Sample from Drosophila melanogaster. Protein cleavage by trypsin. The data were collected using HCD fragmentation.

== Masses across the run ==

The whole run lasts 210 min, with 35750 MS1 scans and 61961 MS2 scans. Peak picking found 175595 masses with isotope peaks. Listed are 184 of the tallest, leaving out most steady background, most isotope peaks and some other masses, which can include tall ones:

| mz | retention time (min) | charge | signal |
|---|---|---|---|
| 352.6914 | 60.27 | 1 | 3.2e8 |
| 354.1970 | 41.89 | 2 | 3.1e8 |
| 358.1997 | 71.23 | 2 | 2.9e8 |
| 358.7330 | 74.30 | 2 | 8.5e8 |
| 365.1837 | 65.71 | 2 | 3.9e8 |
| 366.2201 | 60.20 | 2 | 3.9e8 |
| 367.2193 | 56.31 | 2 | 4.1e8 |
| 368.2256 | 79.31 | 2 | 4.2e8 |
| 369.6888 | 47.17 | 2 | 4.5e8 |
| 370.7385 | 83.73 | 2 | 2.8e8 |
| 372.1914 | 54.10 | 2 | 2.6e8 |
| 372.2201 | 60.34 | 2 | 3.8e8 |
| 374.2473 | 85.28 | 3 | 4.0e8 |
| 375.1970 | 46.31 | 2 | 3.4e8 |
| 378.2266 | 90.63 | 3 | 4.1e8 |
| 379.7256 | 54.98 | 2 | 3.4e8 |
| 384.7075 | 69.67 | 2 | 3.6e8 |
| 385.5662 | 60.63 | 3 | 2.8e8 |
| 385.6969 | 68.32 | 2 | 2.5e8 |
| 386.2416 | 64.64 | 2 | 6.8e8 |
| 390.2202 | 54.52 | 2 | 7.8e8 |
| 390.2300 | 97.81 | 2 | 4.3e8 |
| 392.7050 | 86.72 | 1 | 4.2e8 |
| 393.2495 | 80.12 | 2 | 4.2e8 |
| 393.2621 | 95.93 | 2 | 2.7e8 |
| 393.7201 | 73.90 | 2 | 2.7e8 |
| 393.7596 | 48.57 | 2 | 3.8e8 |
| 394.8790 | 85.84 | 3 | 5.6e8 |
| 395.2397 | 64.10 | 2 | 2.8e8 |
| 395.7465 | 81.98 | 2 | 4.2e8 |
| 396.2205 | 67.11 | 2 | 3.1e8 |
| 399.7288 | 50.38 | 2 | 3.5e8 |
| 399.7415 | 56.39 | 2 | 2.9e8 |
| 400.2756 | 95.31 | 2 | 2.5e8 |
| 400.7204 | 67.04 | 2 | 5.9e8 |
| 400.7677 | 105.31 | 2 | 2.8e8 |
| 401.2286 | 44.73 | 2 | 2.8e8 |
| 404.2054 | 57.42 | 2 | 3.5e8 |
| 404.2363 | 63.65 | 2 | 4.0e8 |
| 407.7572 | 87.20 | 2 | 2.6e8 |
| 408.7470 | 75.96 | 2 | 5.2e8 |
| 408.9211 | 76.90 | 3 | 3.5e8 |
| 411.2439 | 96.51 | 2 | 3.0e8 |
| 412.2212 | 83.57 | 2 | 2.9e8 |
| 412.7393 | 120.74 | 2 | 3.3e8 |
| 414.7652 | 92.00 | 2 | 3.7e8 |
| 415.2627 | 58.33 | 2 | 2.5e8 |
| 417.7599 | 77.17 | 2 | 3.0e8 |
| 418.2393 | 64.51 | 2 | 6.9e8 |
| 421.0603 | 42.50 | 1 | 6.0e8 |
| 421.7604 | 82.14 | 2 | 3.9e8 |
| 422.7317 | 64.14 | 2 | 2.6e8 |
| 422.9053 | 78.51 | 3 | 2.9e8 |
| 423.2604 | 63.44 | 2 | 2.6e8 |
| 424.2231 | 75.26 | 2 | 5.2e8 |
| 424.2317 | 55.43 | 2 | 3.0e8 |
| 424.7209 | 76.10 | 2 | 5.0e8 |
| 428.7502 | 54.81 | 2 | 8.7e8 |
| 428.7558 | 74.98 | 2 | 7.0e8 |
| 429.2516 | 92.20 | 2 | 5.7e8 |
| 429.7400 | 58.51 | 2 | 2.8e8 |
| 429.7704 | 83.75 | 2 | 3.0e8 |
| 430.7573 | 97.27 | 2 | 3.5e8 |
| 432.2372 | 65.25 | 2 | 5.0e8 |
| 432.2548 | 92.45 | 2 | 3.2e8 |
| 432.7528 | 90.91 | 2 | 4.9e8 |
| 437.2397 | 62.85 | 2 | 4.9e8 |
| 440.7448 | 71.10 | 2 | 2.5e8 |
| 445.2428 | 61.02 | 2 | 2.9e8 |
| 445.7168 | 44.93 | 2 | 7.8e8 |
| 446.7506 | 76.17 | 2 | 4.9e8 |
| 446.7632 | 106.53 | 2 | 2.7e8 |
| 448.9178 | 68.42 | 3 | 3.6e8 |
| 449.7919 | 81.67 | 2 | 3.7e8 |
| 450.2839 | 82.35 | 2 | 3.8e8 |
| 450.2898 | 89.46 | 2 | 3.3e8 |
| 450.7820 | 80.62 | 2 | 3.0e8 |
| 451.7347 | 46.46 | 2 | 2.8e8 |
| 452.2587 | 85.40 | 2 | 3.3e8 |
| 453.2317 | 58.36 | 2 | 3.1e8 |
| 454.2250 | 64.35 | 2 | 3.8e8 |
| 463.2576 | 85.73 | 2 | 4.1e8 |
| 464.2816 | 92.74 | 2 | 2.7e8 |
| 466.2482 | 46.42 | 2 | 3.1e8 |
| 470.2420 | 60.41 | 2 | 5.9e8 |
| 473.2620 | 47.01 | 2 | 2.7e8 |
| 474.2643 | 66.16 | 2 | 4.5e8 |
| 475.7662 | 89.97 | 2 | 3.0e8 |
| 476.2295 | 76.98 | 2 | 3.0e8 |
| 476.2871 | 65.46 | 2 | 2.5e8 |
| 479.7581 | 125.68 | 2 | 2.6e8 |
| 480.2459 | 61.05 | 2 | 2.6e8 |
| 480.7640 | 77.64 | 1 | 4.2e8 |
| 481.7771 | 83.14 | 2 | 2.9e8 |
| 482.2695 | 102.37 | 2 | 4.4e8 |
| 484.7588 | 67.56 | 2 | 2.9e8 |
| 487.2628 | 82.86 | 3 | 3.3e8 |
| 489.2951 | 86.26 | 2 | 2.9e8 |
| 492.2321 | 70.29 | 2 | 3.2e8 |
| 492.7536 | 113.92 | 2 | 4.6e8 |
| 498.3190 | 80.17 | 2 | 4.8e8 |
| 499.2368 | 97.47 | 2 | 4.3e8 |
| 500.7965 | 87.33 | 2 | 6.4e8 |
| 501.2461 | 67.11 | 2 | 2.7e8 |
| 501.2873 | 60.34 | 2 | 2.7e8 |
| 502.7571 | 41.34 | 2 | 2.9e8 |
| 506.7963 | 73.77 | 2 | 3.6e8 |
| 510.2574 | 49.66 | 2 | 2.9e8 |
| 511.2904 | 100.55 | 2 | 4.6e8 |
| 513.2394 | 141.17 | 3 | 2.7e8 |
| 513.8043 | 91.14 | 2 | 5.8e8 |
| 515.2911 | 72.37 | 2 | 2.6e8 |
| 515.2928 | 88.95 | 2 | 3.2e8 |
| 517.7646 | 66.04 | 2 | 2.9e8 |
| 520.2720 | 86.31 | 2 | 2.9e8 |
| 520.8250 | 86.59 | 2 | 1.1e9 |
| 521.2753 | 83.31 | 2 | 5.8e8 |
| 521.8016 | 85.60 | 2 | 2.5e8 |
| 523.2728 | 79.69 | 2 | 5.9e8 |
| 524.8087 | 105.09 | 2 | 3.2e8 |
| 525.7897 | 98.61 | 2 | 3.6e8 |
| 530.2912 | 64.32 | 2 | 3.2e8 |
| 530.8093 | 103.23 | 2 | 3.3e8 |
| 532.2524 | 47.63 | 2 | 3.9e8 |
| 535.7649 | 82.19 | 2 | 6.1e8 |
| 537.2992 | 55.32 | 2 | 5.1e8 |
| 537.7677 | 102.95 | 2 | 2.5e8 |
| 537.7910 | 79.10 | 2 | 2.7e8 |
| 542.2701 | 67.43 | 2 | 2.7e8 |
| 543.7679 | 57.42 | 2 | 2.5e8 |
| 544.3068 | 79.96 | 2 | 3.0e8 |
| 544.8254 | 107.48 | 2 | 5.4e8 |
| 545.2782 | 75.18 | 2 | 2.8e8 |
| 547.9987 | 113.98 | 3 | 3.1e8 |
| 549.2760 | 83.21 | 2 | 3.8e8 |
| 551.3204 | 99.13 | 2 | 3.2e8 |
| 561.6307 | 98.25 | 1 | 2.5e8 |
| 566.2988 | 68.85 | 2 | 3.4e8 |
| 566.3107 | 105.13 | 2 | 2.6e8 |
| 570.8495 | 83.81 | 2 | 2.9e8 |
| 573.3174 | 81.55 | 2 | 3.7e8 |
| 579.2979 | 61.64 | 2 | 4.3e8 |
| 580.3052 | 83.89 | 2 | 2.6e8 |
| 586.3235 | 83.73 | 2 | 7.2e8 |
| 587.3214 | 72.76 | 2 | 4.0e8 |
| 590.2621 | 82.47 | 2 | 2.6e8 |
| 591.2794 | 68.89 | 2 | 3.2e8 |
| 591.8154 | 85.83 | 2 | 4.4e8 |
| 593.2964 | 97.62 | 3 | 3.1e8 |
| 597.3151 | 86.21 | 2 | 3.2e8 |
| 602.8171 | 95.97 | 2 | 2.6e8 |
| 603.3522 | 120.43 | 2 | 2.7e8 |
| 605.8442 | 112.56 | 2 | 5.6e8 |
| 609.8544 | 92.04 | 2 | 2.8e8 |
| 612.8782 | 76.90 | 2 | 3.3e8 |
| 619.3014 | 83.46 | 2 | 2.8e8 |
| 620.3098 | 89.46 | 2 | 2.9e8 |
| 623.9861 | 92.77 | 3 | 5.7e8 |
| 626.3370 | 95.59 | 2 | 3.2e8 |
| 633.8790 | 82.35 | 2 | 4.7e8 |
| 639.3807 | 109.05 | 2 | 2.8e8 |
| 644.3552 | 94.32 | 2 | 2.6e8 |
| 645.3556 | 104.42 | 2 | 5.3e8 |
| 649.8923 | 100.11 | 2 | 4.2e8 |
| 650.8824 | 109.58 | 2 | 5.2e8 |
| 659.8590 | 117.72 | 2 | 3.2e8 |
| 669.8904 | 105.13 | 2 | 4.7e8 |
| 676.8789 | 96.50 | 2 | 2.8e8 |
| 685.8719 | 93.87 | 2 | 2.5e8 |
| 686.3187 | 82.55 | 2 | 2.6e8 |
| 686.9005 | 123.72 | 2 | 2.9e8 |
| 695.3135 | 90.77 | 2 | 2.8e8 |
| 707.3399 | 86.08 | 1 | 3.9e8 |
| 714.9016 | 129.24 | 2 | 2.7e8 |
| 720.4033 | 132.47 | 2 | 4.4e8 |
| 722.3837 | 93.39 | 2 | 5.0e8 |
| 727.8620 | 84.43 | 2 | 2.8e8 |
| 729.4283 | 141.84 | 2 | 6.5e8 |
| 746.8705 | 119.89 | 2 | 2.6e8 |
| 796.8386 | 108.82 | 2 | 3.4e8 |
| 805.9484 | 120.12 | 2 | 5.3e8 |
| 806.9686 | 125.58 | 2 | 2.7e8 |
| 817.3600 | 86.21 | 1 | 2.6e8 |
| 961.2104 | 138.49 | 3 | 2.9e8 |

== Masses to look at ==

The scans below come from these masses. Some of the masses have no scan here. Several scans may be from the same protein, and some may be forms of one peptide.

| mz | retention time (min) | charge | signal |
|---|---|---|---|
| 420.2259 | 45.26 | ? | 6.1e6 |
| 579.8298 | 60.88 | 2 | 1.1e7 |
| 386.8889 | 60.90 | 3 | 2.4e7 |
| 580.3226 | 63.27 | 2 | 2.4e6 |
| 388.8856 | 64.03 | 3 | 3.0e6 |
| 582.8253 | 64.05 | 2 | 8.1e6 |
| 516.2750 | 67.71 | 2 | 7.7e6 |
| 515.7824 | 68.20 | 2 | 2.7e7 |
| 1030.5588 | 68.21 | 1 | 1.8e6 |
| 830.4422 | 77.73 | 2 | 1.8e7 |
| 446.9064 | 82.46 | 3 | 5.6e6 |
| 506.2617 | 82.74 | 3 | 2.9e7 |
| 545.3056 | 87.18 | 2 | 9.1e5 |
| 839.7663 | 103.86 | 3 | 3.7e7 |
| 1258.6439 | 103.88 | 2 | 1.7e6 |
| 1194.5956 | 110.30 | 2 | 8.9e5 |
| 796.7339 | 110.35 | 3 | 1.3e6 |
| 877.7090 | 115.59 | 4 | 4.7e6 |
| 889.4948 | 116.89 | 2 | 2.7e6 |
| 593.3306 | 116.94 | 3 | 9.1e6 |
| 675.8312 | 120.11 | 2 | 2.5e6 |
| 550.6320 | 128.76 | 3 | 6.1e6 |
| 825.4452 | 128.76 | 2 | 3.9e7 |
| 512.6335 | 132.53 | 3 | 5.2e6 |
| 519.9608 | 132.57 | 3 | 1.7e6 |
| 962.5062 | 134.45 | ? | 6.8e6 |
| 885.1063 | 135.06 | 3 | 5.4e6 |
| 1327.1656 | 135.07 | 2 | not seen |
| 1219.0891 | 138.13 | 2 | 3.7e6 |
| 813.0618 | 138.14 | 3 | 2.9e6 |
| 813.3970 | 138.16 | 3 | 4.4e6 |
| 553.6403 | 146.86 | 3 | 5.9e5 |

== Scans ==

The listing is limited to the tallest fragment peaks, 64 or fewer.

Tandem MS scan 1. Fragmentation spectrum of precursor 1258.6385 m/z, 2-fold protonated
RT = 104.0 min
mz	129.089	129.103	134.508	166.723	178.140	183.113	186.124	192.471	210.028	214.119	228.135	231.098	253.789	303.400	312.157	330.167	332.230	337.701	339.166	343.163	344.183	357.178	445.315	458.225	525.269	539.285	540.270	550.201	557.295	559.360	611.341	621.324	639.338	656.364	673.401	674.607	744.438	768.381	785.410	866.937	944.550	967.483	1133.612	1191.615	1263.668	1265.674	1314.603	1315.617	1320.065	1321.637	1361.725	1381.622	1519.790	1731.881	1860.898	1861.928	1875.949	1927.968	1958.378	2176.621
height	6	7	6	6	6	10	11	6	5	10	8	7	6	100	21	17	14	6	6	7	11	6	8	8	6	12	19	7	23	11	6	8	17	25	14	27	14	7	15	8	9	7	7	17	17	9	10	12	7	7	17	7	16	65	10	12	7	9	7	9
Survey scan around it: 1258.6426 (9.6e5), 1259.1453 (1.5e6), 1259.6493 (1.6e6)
Fragment matches: y1-H2O = 129.103, b2-H2O = 183.113, int. GK = 186.124, int. NV = 214.119, int. LN = 228.135, int. TE = 231.098, b3-H2O = 312.157, b3 = 330.167, y3 = 332.230, int. ELN-H2O = 339.166, int. NVE = 343.163, int. TEL = 344.183, int. ELN = 357.178, y4 = 445.315, int. TELN = 458.225, b5-H2O = 539.285, b5-NH3 = 540.270, b5 = 557.295, y5 = 559.360, b6-NH3 = 639.338, b6 = 656.364, y6 = 673.401, y7 = 744.438, b7-NH3 = 768.381, b7 = 785.410, y9 = 944.550, y11 = 1191.615, y13 = 1361.725, y15 = 1519.790, y17 = 1731.881, y18 = 1860.898
Sequence: VTELNVEPDGTGLSC(+57.02)SLANNIGKK, confident

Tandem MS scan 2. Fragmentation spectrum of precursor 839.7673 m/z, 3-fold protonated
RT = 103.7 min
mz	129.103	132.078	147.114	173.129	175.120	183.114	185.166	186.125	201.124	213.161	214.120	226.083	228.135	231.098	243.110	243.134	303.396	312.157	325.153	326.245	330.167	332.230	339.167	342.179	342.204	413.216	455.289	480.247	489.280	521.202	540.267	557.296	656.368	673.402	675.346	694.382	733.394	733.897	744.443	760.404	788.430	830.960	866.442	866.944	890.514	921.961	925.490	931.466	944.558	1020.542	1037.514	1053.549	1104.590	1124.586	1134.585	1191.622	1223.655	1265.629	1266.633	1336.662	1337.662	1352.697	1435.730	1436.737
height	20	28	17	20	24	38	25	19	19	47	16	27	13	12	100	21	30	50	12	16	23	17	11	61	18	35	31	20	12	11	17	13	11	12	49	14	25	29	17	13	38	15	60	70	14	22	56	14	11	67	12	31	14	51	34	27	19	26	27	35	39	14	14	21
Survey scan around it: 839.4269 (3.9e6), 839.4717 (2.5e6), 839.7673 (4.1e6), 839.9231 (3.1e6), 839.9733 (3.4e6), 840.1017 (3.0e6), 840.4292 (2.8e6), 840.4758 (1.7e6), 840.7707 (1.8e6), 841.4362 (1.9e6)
Fragment matches: y1-H2O = 129.103, y1 = 147.114, a2 = 173.129, b2-H2O = 183.114, b2 = 201.124, b3-H2O = 312.157, b3 = 330.167, y3 = 332.230, int. NNI = 342.179, int. LANN = 413.216, b5-NH3 = 540.267, b5 = 557.296, b6 = 656.368, y6 = 673.402, y7 = 744.443, y15^2 = 760.404, y17^2 = 866.442, y17^2 M+1 = 866.944, y18-H2O^2 = 921.961, y9 = 944.558, y20^2 = 1037.514, y10 = 1104.590, y11 = 1191.622
Sequence: VTELNVEPDGTGLSC(+57.02)SLANNIGKK as its M+1 isotope, confident

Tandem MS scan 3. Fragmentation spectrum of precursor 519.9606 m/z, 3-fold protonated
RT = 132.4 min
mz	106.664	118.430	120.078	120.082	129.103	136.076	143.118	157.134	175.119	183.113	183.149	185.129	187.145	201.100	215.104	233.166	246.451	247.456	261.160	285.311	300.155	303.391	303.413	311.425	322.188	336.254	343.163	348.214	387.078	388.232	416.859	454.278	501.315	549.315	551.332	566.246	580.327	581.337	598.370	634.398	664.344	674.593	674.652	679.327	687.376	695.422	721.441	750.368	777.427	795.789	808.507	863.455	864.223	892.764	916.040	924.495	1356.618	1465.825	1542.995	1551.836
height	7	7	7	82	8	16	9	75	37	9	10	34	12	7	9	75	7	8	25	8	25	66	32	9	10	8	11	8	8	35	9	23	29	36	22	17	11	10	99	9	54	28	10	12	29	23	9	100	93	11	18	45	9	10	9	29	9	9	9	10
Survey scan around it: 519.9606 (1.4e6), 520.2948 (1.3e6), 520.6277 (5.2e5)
Fragment matches: a2 = 157.134, y1 = 175.119, b2 = 185.129, b3 = 300.155, y7^2 = 348.214, y4 = 388.232, y5 = 501.315, y11^2 = 580.327, y6-NH3 = 581.337, y6 = 598.370, y13^2 = 687.376, y7 = 695.422, b7 = 750.368, y8 = 808.507, b8 = 863.455
Sequence: ALDVTIDLPPLGGVR plus a sodium ion in place of a proton (+21.982 Da), site not determined, fairly confident

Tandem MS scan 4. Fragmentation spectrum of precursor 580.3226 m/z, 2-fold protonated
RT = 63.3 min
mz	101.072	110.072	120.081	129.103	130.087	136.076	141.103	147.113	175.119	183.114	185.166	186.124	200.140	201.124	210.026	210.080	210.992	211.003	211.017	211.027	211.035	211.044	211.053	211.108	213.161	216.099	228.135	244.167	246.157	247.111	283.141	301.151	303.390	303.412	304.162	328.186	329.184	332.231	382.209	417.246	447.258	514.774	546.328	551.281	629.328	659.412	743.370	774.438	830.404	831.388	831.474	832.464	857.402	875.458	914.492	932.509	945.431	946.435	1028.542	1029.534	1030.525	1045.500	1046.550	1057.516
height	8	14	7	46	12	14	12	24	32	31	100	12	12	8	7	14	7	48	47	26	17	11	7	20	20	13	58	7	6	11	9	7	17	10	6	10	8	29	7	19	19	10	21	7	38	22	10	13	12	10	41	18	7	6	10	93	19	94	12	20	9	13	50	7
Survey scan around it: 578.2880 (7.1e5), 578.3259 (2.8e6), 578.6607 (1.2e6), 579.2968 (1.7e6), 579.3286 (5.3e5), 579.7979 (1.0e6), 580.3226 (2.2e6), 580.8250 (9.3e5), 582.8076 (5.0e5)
Fragment matches: y1-H2O = 129.103, y1-NH3 = 130.087, y1 = 147.113, a2 = 200.140, b2-NH3 = 211.108, b2 = 228.135, int. N(+0.98)GK = 301.151, int. DLV = 328.186, b3 = 329.184, y3 = 332.231, y4 = 447.258, y10-H2O^2 = 514.774, y5 = 546.328, y6 = 659.412, y7 = 774.438, y9-H2O = 914.492, y9 = 932.509, y10-H2O = 1028.542, y10-NH3 = 1029.534, y10 = 1046.550
Sequence: INTGDLVN(+0.98)GKK, confident

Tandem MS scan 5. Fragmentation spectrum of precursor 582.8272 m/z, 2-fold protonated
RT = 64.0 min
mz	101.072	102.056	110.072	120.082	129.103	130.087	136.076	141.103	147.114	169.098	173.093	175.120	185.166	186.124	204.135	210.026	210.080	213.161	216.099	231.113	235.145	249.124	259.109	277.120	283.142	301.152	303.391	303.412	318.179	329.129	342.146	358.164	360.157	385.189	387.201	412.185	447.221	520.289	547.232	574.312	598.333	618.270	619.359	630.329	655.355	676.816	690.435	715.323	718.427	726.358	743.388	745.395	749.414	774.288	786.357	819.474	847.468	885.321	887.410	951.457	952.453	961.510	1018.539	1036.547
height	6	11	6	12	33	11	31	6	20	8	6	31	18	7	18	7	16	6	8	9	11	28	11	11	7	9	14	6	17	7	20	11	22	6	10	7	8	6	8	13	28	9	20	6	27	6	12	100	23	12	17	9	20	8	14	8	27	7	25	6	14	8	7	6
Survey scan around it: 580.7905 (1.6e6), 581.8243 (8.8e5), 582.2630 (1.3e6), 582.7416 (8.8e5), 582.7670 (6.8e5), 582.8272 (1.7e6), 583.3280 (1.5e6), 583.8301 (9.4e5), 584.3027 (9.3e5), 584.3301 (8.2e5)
Fragment matches: imm(E) = 102.056, y1-H2O = 129.103, y1-NH3 = 130.087, imm(Y) = 136.076, y1 = 147.114, y2-H2O = 186.124, y2 = 204.135, y3-NH3 = 301.152, y3 = 318.179, y4 = 447.221, b4 = 520.289, precursor-NH3^2 = 574.312, b5 = 619.359, a6 = 690.435, b6 = 718.427, a7 = 819.474, b7 = 847.468, b8 = 961.510, b9 = 1018.539
Sequence: RYSLVVENGK, confident

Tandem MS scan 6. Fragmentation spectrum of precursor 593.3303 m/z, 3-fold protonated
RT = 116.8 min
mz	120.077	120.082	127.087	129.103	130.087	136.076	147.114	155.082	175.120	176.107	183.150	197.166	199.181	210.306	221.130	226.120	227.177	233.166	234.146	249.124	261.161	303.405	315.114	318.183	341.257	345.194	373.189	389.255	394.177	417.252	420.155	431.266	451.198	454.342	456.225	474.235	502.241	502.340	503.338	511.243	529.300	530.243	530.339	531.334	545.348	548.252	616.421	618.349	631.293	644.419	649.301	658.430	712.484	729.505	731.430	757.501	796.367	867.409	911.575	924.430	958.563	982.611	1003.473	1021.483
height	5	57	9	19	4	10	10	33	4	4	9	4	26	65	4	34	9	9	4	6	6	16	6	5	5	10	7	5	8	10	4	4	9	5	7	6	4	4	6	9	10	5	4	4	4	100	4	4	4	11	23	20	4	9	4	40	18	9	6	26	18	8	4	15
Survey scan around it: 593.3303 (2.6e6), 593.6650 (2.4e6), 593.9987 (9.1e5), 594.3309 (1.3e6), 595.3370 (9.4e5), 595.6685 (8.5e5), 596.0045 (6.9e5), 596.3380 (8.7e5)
Fragment matches: imm(F) = 120.082, int. PG-CO = 127.087, y1-H2O = 129.103, y1-NH3 = 130.087, y1 = 147.114, int. PG = 155.082, int. II-CO = 199.181, int. FT-CO = 221.130, int. PGA = 226.120, int. II = 227.177, int. IF-CO = 233.166, y2 = 234.146, int. FT = 249.124, int. IF = 261.161, int. PGC(+57.02) = 315.114, int. IFG = 318.183, b3 = 341.257, int. PGAF = 373.189, y3 = 394.177, int. IFGV = 417.252, int. IIFG = 431.266, y4 = 451.198, b4 = 454.342, int. PGAFT = 474.235, y10-H2O^2 = 502.241, y10^2 = 511.243, y5-H2O = 530.243, y5 = 548.252, y6-H2O = 631.293, y6 = 649.301, b6 = 658.430, a7 = 729.505, b7 = 757.501, y7 = 796.367, y8 = 867.409, b9 = 911.575, y9 = 924.430, b10 = 982.611, y10-H2O = 1003.473, y10 = 1021.483
Sequence: KVIIFGVPGAFTPGC(+57.02)SK, confident

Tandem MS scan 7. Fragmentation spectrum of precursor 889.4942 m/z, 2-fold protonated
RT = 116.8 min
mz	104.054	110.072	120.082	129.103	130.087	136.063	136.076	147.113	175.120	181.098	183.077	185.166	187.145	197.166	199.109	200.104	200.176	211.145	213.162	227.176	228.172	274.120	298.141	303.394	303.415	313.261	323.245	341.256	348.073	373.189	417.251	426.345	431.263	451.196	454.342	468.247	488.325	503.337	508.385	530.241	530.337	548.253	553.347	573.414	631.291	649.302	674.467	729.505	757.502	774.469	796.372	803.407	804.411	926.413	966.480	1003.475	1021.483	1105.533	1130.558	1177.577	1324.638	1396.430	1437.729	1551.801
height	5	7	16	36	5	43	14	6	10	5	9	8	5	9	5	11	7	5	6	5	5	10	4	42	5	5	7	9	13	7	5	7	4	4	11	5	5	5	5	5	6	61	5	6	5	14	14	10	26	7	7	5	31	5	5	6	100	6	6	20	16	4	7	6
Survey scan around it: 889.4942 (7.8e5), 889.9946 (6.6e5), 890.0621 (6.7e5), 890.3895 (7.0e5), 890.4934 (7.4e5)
The same neutral mass as scan 6, in a different charge state and at about the same time. The peaks in common include that scan's b4, b7, y1, y4, y5, y6, y7 and y10.
Fragment matches: imm(F) = 120.082, y1-H2O = 129.103, y1-NH3 = 130.087, y1 = 147.113, int. TP-H2O = 181.098, int. VI-CO = 185.166, int. TP = 199.109, a2 = 200.176, b2-NH3 = 211.145, int. VI = 213.162, int. II = 227.176, b2 = 228.172, a3 = 313.261, b3-H2O = 323.245, b3 = 341.256, int. PGAF = 373.189, int. IFGV = 417.251, a4 = 426.345, y4 = 451.196, b4 = 454.342, y5-H2O = 530.241, y5 = 548.253, y6-H2O = 631.291, y6 = 649.302, a7 = 729.505, b7 = 757.502, y7 = 796.372, y10-H2O = 1003.475, y10 = 1021.483, y12 = 1177.577, y13 = 1324.638, y14 = 1437.729
Sequence: KVIIFGVPGAFTPGC(+57.02)SK, confident

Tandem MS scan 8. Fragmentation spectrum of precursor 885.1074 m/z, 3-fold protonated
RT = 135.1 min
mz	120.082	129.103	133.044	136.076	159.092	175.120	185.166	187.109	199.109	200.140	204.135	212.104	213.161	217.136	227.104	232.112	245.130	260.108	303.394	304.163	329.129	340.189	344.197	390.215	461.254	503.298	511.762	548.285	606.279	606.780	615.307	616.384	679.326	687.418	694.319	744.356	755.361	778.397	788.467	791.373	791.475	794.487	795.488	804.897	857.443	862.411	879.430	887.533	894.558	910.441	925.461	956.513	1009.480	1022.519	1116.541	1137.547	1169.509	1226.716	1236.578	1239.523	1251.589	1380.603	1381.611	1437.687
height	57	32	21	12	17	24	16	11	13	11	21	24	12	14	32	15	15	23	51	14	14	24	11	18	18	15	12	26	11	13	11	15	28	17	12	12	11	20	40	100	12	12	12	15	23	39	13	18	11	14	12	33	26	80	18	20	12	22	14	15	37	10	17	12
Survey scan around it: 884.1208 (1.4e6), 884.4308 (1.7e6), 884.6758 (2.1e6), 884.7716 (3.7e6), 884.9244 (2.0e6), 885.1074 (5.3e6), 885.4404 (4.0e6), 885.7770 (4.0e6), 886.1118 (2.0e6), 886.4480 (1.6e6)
Fragment matches: imm(F) = 120.082, y1-H2O = 129.103, imm(C(cam)) = 133.044, imm(W) = 159.092, y2-NH3 = 187.109, b2-NH3 = 199.109, y2 = 204.135, b3 = 344.197, y3 = 390.215, y4 = 461.254, y9^2 = 511.762, y5 = 548.285, b6 = 615.307, y6 = 679.326, b7 = 744.356, y7 = 778.397, b8 = 857.443, y8 = 925.461, b9 = 956.513, y9 = 1022.519, b10 = 1116.541, y10 = 1137.547, y11 = 1251.589, y13 = 1437.687
Sequence: SKQGVDEIVC(+57.02)VSVNDPFVMSAWGK as its M+1 isotope, confident

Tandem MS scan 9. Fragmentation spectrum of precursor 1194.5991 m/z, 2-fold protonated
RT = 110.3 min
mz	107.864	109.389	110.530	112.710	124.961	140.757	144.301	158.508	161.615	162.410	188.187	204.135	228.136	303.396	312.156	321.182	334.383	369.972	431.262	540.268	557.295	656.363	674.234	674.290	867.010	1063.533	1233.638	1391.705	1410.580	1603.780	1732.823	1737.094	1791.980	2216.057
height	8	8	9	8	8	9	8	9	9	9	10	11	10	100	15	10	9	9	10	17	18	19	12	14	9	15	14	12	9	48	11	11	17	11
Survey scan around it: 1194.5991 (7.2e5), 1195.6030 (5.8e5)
Against scan 1, this peptide measures about 128.08 Da lighter. The peaks in common include scan 1's b5 and b6. Moved by the same mass: that scan's y11 to 1063.533 (y10 here), y13 to 1233.638 (y12 here), y15 to 1391.705 (y14 here), y17 to 1603.780 (y16 here), y18 to 1732.823 (y17 here).
Fragment matches: y2 = 204.135, b3-H2O = 312.156, y4 = 431.262, b5-NH3 = 540.268, b5 = 557.295, b6 = 656.363, y10 = 1063.533, y12 = 1233.638, y14 = 1391.705, y16 = 1603.780, y17 = 1732.823
Sequence: VTELNVEPDGTGLSC(+57.02)SLANNIGK, fairly confident

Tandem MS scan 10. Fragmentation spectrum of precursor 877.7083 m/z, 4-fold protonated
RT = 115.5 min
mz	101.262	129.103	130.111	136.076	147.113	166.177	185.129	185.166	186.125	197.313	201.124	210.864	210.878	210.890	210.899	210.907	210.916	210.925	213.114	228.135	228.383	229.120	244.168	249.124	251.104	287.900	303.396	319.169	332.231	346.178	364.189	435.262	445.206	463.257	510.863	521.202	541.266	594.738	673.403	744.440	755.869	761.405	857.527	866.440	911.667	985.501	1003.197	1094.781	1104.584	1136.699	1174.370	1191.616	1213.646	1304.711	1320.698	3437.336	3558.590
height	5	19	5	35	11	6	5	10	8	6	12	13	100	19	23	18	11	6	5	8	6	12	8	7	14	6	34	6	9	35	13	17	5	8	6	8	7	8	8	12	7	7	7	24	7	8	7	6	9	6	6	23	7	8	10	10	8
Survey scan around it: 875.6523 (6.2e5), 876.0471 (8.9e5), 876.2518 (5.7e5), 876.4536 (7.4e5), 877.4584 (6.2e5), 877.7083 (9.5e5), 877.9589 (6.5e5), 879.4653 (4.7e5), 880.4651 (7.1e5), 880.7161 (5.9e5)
Fragment matches: y1-H2O = 129.103, imm(Y) = 136.076, y1 = 147.113, b2 = 251.104, y3 = 332.231, b3-H2O = 346.178, b3 = 364.189, a4 = 435.262, b4 = 463.257, int. PDGTGL = 541.266, y6 = 673.403, y7 = 744.440, y8 = 857.527, y17^2 = 866.440, b18-NH3^2 = 985.501, y10 = 1104.584, y11 = 1191.616, y12 = 1304.711
Sequence: YSLVVENGKVTELNVEPDGTGLSC(+57.02)SLANNIGKK as its M+2 isotope, leaning; YSLVVEN(+0.98)GKVTELNVEPDGTGLSC(+57.02)SLANNIGKK as its M+1 isotope, doubtful
Either deamidation, or the instrument picked a heavier isotope.

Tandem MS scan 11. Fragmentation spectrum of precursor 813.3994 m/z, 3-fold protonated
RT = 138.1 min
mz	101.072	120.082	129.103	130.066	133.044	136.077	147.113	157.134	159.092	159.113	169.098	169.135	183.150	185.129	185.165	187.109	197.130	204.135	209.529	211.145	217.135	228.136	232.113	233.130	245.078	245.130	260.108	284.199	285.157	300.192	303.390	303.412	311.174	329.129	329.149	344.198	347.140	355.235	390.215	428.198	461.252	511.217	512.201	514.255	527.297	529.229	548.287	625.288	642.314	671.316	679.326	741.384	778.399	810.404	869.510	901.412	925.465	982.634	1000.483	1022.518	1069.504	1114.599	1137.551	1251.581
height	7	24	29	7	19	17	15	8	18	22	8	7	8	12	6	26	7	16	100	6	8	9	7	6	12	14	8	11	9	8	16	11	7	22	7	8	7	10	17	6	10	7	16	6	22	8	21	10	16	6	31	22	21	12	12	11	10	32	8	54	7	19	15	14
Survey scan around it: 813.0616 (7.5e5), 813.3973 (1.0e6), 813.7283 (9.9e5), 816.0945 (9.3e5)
Fragment matches: a1 = 101.072, imm(F) = 120.082, y1-H2O = 129.103, imm(C(cam)) = 133.044, y1 = 147.113, imm(W) = 159.092, y2-NH3 = 187.109, y2 = 204.135, int. PF-CO = 217.135, int. VC(+57.02)-CO = 232.113, int. DE = 245.078, int. PF = 245.130, int. VC(+57.02) = 260.108, b3 = 285.157, int. C(+57.02)VS-H2O = 329.129, int. VND = 329.149, int. PFV = 344.198, int. C(+57.02)VS = 347.140, y3 = 390.215, y4 = 461.252, b5-H2O = 511.217, b5-NH3 = 512.201, b5 = 529.229, y5 = 548.287, b6-NH3 = 625.288, b6 = 642.314, y6 = 679.326, b7 = 741.384, y7 = 778.399, b8 = 901.412, y8 = 925.465, b9 = 1000.483, y9 = 1022.518, b10-H2O = 1069.504, y10 = 1137.551, y11 = 1251.581
Sequence: QGVDEIVC(+57.02)VSVNDPFVMSAWGK as its M+1 isotope, confident

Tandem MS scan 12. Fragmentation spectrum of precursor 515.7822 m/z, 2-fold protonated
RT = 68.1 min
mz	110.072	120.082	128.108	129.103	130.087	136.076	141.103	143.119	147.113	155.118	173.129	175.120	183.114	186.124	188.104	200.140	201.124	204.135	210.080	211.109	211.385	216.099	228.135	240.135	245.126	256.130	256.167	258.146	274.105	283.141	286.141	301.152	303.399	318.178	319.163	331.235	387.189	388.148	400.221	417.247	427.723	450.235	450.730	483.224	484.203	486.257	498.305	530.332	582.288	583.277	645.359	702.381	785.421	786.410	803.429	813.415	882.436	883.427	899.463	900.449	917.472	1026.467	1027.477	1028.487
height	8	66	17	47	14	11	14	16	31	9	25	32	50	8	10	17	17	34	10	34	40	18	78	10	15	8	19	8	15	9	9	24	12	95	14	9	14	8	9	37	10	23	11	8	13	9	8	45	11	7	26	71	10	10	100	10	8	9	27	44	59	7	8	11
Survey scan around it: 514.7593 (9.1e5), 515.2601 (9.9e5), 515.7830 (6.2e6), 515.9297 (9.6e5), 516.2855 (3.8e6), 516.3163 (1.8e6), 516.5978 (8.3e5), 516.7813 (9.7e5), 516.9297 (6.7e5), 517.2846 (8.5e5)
Against scan 4, the neutral mass is about 129.08 Da lighter. The peaks in common include that scan's b2 and y1. Shifted by that mass: that scan's y4 to 318.178 (y3 here), y5 to 417.247 (y4 here), y6 to 530.332 (y5 here), y7 to 645.359 (y6 here), y9 to 803.429 (y8 here).
Fragment matches: y1-H2O = 129.103, y1-NH3 = 130.087, y1 = 147.113, y2-H2O = 186.124, int. NT-CO = 188.104, a2 = 200.140, y2 = 204.135, b2-NH3 = 211.109, int. NT = 216.099, b2 = 228.135, int. TGD = 274.105, int. GDL = 286.141, y3-NH3 = 301.152, y3 = 318.178, int. TGDL = 387.189, int. NTGD = 388.148, y4-NH3 = 400.221, y4 = 417.247, y9-H2O^2 = 450.235, y9-NH3^2 = 450.730, b5-H2O = 483.224, b5-NH3 = 484.203, y5 = 530.332, y6 = 645.359, y7 = 702.381, y8-H2O = 785.421, y8-NH3 = 786.410, y8 = 803.429, y9-H2O = 899.463, y9-NH3 = 900.449, y9 = 917.472
Sequence: INTGDLVNGK, confident

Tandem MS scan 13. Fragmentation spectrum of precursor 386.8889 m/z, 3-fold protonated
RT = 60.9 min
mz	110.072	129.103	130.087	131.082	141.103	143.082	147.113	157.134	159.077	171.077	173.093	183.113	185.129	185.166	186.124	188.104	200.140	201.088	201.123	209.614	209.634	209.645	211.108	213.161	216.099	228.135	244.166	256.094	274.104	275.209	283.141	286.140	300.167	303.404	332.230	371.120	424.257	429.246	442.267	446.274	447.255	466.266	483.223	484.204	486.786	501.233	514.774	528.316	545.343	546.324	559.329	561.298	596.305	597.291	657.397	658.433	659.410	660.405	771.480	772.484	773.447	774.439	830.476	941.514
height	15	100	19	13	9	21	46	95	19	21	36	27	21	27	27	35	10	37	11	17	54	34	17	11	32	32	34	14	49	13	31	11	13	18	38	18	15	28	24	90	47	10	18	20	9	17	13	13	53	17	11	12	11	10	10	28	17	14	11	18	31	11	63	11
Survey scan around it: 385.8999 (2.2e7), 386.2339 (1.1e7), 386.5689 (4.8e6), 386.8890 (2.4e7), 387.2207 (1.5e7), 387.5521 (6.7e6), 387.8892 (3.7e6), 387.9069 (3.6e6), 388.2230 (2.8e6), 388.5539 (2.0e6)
Compared with scan 4, the neutral mass is about 0.99 Da lighter. Recurring here: that scan's b2, y1 and y3. Shifted by that mass: scan 4's y4 to 446.274, y5 to 545.343, y6 to 658.433, y7 to 773.447.
Fragment matches: y1-H2O = 129.103, y1-NH3 = 130.087, y1 = 147.113, a2 = 200.140, b2-NH3 = 211.108, b2 = 228.135, int. TGD-H2O = 256.094, int. TGD = 274.104, y2 = 275.209, int. GDL = 286.140, int. NGK = 300.167, y3 = 332.230, y4-NH3 = 429.246, y4 = 446.274, y9^2 = 466.266, b5-H2O = 483.223, b5-NH3 = 484.204, b5 = 501.233, y10-NH3^2 = 514.774, y5-NH3 = 528.316, y5 = 545.343, b6-H2O = 596.305, b6-NH3 = 597.291, y6 = 658.433, y7 = 773.447, y8 = 830.476
Sequence: INTGDLVNGKK, confident

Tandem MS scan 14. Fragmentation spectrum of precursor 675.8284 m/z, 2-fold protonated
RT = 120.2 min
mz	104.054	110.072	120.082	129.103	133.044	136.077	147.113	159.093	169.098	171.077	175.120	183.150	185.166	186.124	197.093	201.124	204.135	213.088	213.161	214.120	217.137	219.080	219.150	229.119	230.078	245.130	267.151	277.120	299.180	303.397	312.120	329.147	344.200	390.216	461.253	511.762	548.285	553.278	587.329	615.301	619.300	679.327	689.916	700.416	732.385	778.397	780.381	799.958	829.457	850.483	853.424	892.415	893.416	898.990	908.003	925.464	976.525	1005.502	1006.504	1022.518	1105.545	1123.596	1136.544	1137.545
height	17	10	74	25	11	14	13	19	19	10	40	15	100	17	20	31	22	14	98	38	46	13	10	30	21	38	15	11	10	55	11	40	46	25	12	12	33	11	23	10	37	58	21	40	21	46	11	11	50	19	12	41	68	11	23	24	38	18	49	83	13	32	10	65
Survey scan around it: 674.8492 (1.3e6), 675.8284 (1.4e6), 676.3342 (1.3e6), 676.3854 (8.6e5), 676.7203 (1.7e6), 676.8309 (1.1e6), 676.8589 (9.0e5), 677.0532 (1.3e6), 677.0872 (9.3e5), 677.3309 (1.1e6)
Fragment matches: imm(M) = 104.054, imm(F) = 120.082, y1-H2O = 129.103, y1 = 147.113, imm(W) = 159.093, a2 = 186.124, b2-NH3 = 197.093, y2 = 204.135, b2 = 214.120, b3-NH3 = 312.120, b3 = 329.147, int. PFV = 344.200, y3 = 390.216, y4 = 461.253, y9^2 = 511.762, y5 = 548.285, y6 = 679.327, y7 = 778.397, y8 = 925.464, y9 = 1022.518, y10 = 1137.545
Sequence: VNDPFVMSAWGK, confident

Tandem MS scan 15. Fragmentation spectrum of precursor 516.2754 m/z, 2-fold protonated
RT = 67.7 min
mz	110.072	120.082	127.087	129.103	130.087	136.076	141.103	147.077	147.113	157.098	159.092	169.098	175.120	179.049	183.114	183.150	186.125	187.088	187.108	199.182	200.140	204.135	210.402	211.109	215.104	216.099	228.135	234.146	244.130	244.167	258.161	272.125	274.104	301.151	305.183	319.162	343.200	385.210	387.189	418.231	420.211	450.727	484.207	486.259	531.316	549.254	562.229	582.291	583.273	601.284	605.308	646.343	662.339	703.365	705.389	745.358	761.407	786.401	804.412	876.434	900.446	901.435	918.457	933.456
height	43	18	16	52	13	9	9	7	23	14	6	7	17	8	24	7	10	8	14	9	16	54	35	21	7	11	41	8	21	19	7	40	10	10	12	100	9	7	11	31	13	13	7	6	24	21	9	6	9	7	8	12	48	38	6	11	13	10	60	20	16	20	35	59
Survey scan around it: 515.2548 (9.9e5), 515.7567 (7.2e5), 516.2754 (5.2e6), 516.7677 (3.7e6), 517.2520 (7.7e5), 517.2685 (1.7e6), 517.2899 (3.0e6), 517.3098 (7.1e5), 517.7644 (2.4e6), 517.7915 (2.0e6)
Relative to scan 12, this peptide measures about 0.99 Da heavier. The peaks in common include that scan's b2, y1 and y2. Moved by the same mass: scan 12's y3 to 319.162, y4 to 418.231, y5 to 531.316, y6 to 646.343, y7 to 703.365.
Fragment matches: y1-H2O = 129.103, y1-NH3 = 130.087, y1 = 147.113, y2-H2O = 186.125, y2-NH3 = 187.108, a2 = 200.140, y2 = 204.135, b2-NH3 = 211.109, int. VN(+0.98) = 215.104, int. NT = 216.099, b2 = 228.135, int. VN(+0.98)G = 272.125, int. TGD = 274.104, y3-H2O = 301.151, y3 = 319.162, int. GDLV = 385.210, int. TGDL = 387.189, y4 = 418.231, y9-H2O^2 = 450.727, b5-NH3 = 484.207, y5 = 531.316, y6 = 646.343, y7 = 703.365, y8-H2O = 786.401, y8 = 804.412, y9-H2O = 900.446, y9-NH3 = 901.435, y9 = 918.457
Sequence: INTGDLVN(+0.98)GK, confident

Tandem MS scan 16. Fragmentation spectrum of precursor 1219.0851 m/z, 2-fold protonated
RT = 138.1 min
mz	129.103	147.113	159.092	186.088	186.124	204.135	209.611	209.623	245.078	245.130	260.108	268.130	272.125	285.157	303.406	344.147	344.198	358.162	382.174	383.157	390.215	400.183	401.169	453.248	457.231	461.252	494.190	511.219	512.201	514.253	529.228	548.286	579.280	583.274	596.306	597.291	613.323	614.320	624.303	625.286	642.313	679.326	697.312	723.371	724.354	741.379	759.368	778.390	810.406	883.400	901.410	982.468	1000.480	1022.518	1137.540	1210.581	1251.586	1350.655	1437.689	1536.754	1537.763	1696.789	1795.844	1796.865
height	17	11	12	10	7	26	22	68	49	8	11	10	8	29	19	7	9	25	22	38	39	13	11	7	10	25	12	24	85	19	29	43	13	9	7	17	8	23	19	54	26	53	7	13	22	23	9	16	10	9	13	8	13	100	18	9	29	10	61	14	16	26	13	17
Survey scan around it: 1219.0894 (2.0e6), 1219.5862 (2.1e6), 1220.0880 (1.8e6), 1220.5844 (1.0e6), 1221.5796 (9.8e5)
Against scan 14, this peptide measures about 1086.51 Da heavier. Recurring here: that scan's y2, y3, y4, y5, y6, y7, y9 and y10.
Fragment matches: y1-H2O = 129.103, y1 = 147.113, imm(W) = 159.092, b2 = 186.088, y2-H2O = 186.124, y2 = 204.135, int. DE = 245.078, int. PF = 245.130, int. VC(+57.02) = 260.108, b3-NH3 = 268.130, int. GVD = 272.125, b3 = 285.157, int. VDE = 344.147, int. PFV = 344.198, int. DEI = 358.162, b4-H2O = 382.174, b4-NH3 = 383.157, y3 = 390.215, b4 = 400.183, int. GVDE = 401.169, int. VDEI = 457.231, y4 = 461.252, b5-H2O = 511.219, b5-NH3 = 512.201, b5 = 529.228, y5 = 548.286, a6 = 614.320, b6-H2O = 624.303, b6-NH3 = 625.286, b6 = 642.313, y6 = 679.326, b7-H2O = 723.371, b7-NH3 = 724.354, b7 = 741.379, y7 = 778.390, b8-H2O = 883.400, b8 = 901.410, b9-H2O = 982.468, b9 = 1000.480, y9 = 1022.518, y10 = 1137.540, precursor-NH3^2 = 1210.581, y11 = 1251.586, y12 = 1350.655, y13 = 1437.689, y14 = 1536.754, y14 M+1 = 1537.763, y15 = 1696.789, y16 = 1795.844
Sequence: QGVDEIVC(+57.02)VSVNDPFVMSAWGK, confident

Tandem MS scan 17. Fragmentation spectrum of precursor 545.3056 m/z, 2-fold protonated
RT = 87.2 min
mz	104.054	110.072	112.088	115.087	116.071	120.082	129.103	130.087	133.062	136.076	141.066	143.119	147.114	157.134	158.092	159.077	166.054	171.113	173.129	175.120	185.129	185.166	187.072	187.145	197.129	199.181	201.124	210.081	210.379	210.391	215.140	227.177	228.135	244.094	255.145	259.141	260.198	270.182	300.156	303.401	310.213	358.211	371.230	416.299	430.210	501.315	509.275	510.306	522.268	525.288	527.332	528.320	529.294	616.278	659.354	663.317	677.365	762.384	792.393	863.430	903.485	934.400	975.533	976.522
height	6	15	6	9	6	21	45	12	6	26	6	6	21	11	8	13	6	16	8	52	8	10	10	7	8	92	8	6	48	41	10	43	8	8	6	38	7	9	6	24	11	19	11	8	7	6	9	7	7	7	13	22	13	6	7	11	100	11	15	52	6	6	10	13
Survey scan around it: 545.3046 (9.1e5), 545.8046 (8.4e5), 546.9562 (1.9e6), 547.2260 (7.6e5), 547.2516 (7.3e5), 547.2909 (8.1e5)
Fragment matches: imm(F) = 120.082, y1-H2O = 129.103, y1-NH3 = 130.087, y1 = 147.114, a2 = 199.181, b2 = 227.177, int. LAD = 300.156, int. PAGGF = 430.210, y5 = 509.275, y7-H2O = 659.354, y7 = 677.365, y8 = 792.393, y9 = 863.430, y10 = 976.522
Sequence: LLADPAGGFTK, confident

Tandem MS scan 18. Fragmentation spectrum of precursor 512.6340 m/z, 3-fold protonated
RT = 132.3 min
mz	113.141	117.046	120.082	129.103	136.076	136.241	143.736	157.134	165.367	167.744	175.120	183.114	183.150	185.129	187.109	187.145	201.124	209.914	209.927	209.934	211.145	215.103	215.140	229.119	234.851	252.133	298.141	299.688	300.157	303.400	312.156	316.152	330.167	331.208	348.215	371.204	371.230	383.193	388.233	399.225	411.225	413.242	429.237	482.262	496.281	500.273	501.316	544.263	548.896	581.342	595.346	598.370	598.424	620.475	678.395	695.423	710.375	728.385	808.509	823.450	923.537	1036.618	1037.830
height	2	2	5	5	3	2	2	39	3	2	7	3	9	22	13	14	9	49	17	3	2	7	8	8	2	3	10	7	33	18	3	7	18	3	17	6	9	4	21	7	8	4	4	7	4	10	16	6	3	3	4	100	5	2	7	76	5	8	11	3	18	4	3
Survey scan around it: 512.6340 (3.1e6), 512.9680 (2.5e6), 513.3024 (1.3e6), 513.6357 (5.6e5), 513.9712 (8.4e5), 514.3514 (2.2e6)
Compared with scan 3, this peptide measures about 21.98 Da lighter. The peaks in common include scan 3's b3, y1, y4, y5, y6, y7, y7^2 and y8. Shifted by that mass: scan 3's b7 to 728.385.
Fragment matches: a2 = 157.134, y1 = 175.120, int. VT-H2O = 183.114, int. LP-CO = 183.150, b2 = 185.129, int. DV-CO = 187.109, int. TI-CO = 187.145, int. VT = 201.124, int. LP = 211.145, int. DV = 215.103, int. TI = 215.140, int. LD = 229.119, int. DVT-H2O = 298.141, y6^2 = 299.688, b3 = 300.157, int. TID-H2O = 312.156, int. DVT = 316.152, int. TID = 330.167, y3 = 331.208, y7^2 = 348.215, y4-NH3 = 371.204, a4 = 371.230, y4 = 388.233, b4 = 399.225, int. LDVT = 429.237, b5-H2O = 482.262, b5 = 500.273, y5 = 501.316, y6-NH3 = 581.342, b6-H2O = 595.346, y6 = 598.370, y7-NH3 = 678.395, y7 = 695.423, b7-H2O = 710.375, b7 = 728.385, y8 = 808.509, y9 = 923.537, y10 = 1036.618
Sequence: ALDVTIDLPPLGGVR, confident

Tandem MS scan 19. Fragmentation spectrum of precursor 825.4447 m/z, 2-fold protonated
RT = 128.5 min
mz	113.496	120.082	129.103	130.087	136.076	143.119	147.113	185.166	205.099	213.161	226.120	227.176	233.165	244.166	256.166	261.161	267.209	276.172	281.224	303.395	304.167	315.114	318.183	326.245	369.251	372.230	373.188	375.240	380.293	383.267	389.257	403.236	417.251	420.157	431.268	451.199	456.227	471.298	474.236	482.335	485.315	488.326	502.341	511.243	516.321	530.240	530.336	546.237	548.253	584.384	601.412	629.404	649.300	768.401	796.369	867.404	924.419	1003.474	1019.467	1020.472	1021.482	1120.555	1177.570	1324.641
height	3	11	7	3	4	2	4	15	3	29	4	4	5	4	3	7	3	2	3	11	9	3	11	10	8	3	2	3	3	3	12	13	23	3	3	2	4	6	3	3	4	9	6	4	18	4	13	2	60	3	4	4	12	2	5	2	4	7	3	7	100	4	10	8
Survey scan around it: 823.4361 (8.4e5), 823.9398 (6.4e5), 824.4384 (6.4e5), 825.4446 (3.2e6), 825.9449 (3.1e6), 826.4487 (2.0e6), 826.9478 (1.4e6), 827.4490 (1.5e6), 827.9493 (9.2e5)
Against scan 6, the neutral mass is about 128.09 Da lighter. Shared peaks include that scan's y1, y4, y5, y6, y7, y8, y10 and y10^2. Moved by the same mass: that scan's b3 to 213.161 (b2 here), b4 to 326.245 (b3 here), b6 to 530.336 (b5 here), b7 to 629.404 (b6 here).
Fragment matches: imm(F) = 120.082, y1-H2O = 129.103, y1-NH3 = 130.087, y1 = 147.113, a2 = 185.166, int. FG = 205.099, b2 = 213.161, int. PGA = 226.120, int. II = 227.176, int. IF-CO = 233.165, int. IF = 261.161, int. FGV = 304.167, int. PGC(+57.02) = 315.114, int. IFG = 318.183, b3 = 326.245, int. PGAF = 373.188, int. IFGV = 417.251, int. IIFG = 431.268, y4 = 451.199, int. PGAFT = 474.236, a5 = 502.341, y10^2 = 511.243, y5-H2O = 530.240, b5 = 530.336, y5 = 548.253, a6 = 601.412, b6 = 629.404, y6 = 649.300, y7 = 796.369, y8 = 867.404, y10-H2O = 1003.474, y10 = 1021.482, y11 = 1120.555, y12 = 1177.570, y13 = 1324.641
Sequence: VIIFGVPGAFTPGC(+57.02)SK, confident

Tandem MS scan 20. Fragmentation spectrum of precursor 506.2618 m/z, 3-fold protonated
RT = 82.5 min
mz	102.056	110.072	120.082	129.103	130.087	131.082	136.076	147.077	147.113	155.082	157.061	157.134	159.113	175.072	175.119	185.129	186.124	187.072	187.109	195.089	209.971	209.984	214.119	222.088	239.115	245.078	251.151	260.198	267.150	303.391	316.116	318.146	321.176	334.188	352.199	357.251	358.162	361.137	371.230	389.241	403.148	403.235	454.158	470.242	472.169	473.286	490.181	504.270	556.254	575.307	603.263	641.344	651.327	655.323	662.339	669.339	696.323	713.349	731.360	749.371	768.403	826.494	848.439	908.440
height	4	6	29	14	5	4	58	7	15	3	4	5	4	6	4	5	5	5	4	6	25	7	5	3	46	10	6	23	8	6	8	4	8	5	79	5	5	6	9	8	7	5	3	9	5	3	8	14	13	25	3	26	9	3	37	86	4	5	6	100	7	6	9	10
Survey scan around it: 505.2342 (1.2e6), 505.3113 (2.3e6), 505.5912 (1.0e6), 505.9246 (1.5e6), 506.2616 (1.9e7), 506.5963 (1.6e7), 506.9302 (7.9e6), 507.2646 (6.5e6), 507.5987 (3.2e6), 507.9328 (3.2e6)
Fragment matches: imm(E) = 102.056, imm(H) = 110.072, y1-H2O = 129.103, y1-NH3 = 130.087, imm(Y) = 136.076, int. SS-CO = 147.077, y1 = 147.113, int. PG = 155.082, int. SS-H2O = 157.061, int. VS-CO = 159.113, int. SS = 175.072, int. AD = 187.072, int. VS = 187.109, b2 = 239.115, int. DE = 245.078, int. HL = 251.151, y2 = 260.198, int. ADE = 316.116, int. PGY = 318.146, b3-H2O = 334.188, b3 = 352.199, int. DEL = 358.162, int. SSAD = 361.137, y3-H2O = 371.230, y3 = 389.241, int. SADE = 403.148, y4 = 504.270, y5 = 575.307, a6 = 641.344, b6-H2O = 651.327, y6 = 662.339, b6 = 669.339, y7-H2O = 731.360, y7 = 749.371, b7 = 768.403, y8 = 848.439
Sequence: THLPGYVSSADELK, confident

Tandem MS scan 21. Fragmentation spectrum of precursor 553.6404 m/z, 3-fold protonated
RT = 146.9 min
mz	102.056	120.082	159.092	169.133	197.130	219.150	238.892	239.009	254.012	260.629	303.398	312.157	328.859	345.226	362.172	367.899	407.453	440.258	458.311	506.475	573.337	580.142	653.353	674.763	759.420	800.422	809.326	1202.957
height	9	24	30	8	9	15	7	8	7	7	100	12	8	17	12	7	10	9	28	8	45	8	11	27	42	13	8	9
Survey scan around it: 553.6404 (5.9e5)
Fragment matches: imm(E) = 102.056, imm(F) = 120.082, imm(W) = 159.092, int. PV-CO = 169.133, int. PV = 197.130, a2 = 219.150, int. VDP = 312.157, y3 = 345.226, b3 = 362.172, y4 = 458.311, y5 = 573.337, y6 = 759.420, b7 = 800.422
Sequence: FVDPVLEVWDIIGR as its M+1 isotope, fairly confident

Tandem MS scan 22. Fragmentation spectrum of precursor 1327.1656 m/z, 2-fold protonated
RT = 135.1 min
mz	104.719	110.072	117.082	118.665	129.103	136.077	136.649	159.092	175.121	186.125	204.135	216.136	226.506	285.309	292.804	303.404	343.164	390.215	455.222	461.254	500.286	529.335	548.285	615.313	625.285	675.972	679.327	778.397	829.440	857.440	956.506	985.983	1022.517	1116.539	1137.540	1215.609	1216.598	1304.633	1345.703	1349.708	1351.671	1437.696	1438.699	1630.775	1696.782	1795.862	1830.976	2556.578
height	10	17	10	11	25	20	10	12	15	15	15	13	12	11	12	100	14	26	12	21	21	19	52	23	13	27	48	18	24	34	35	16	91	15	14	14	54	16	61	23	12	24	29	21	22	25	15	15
Fragment matches: y1-H2O = 129.103, imm(W) = 159.092, y2-H2O = 186.125, y2 = 204.135, b2 = 216.136, y3 = 390.215, y4 = 461.254, b5 = 500.286, y5 = 548.285, b6 = 615.313, y6 = 679.327, y7 = 778.397, a8 = 829.440, b8 = 857.440, b9 = 956.506, y9 = 1022.517, b10 = 1116.539, y10 = 1137.540, b11 = 1215.609, y13 = 1437.696, y13 M+1 = 1438.699, b15 = 1630.775, y15 = 1696.782, y16 = 1795.862
Sequence: SKQGVDEIVC(+57.02)VSVNDPFVMSAWGK as its M+1 isotope, fairly confident

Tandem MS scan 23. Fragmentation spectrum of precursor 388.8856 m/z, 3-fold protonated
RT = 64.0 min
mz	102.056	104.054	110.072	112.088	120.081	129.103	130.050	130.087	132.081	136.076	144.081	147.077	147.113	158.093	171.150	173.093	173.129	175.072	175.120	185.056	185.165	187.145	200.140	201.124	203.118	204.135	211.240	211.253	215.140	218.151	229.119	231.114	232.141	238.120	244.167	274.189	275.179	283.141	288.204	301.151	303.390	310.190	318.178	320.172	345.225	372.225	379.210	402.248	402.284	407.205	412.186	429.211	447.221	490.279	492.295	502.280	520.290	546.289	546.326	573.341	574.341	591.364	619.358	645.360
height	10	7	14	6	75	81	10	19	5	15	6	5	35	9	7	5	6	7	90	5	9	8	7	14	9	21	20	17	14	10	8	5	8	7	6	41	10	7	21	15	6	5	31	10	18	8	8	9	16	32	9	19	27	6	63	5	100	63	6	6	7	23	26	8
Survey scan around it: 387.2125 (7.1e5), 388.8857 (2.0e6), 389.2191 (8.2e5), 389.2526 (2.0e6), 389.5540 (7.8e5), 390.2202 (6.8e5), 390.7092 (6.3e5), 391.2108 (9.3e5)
Same neutral mass as scan 5, at another charge and at about the same time. The peaks in common include scan 5's b4, b5, y1, y2, y3 and y4.
Fragment matches: imm(E) = 102.056, imm(R-NH3) = 112.088, y1-H2O = 129.103, y1-NH3 = 130.087, imm(Y) = 136.076, y1 = 147.113, y2 = 204.135, y3-NH3 = 301.151, y3 = 318.178, b2 = 320.172, a3 = 379.210, b3 = 407.205, y4-H2O = 429.211, y4 = 447.221, a4 = 492.295, b4-H2O = 502.280, b4 = 520.290, y5 = 546.289, a5 = 591.364, b5 = 619.358, y6 = 645.360
Sequence: RYSLVVENGK, confident

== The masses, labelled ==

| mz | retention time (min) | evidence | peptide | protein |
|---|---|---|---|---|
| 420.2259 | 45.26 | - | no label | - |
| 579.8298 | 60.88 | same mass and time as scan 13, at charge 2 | INTGDLVNGKK | Prx5 |
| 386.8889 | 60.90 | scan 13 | INTGDLVNGKK | Prx5 |
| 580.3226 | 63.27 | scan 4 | INTGDLVN(+0.98)GKK | Prx5 |
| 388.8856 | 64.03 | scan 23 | RYSLVVENGK | Prx5 |
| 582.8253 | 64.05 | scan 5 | RYSLVVENGK | Prx5 |
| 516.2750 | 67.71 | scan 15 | INTGDLVN(+0.98)GK | Prx5 |
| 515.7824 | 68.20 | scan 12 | INTGDLVNGK | Prx5 |
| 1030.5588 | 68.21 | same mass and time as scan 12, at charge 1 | INTGDLVNGK | Prx5 |
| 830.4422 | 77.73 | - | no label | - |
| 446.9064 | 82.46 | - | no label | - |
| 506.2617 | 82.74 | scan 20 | THLPGYVSSADELK | Prx5 |
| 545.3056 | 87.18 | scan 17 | LLADPAGGFTK | Prx5 |
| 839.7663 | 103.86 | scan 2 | VTELNVEPDGTGLSC(+57.02)SLANNIGKK as its M+1 isotope | Prx5 |
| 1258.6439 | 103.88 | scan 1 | VTELNVEPDGTGLSC(+57.02)SLANNIGKK | Prx5 |
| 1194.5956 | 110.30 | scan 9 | VTELNVEPDGTGLSC(+57.02)SLANNIGK | Prx5 |
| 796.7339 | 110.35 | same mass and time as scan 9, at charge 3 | VTELNVEPDGTGLSC(+57.02)SLANNIGK | Prx5 |
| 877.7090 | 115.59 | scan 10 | YSLVVENGKVTELNVEPDGTGLSC(+57.02)SLANNIGKK as its M+2 isotope (uncertain) | Prx5 |
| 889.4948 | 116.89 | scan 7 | KVIIFGVPGAFTPGC(+57.02)SK | Prx5 |
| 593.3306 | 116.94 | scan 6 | KVIIFGVPGAFTPGC(+57.02)SK | Prx5 |
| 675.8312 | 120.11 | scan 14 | VNDPFVMSAWGK | Prx5 |
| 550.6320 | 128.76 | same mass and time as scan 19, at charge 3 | VIIFGVPGAFTPGC(+57.02)SK | Prx5 |
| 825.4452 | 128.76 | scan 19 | VIIFGVPGAFTPGC(+57.02)SK | Prx5 |
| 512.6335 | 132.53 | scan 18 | ALDVTIDLPPLGGVR | Prx5 |
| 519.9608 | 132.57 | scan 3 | ALDVTIDLPPLGGVR, carrying a sodium ion in place of a proton (+21.982 Da) at an undetermined site | Prx5 |
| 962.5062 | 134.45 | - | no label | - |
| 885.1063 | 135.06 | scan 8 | SKQGVDEIVC(+57.02)VSVNDPFVMSAWGK as its M+1 isotope | Prx5 |
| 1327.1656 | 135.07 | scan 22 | SKQGVDEIVC(+57.02)VSVNDPFVMSAWGK as its M+1 isotope | Prx5 |
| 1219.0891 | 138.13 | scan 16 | QGVDEIVC(+57.02)VSVNDPFVMSAWGK | Prx5 |
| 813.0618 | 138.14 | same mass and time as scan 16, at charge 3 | QGVDEIVC(+57.02)VSVNDPFVMSAWGK | Prx5 |
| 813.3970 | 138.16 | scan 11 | QGVDEIVC(+57.02)VSVNDPFVMSAWGK as its M+1 isotope | Prx5 |
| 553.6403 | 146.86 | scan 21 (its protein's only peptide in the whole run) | FVDPVLEVWDIIGR as its M+1 isotope | CCS-RA (rests on one peptide) |

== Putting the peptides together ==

- Scans 1, 2, 3, 4, 5, 6, 7, 8, 9, 10, 11, 12, 13, 14, 15, 16, 17, 18, 19, 20, 22 and 23: 14 peptides of Peroxiredoxin-5 (Prx5, Q960M4). These scans cover residues 55-119, 129-154 and 157-190 of its 190 residues.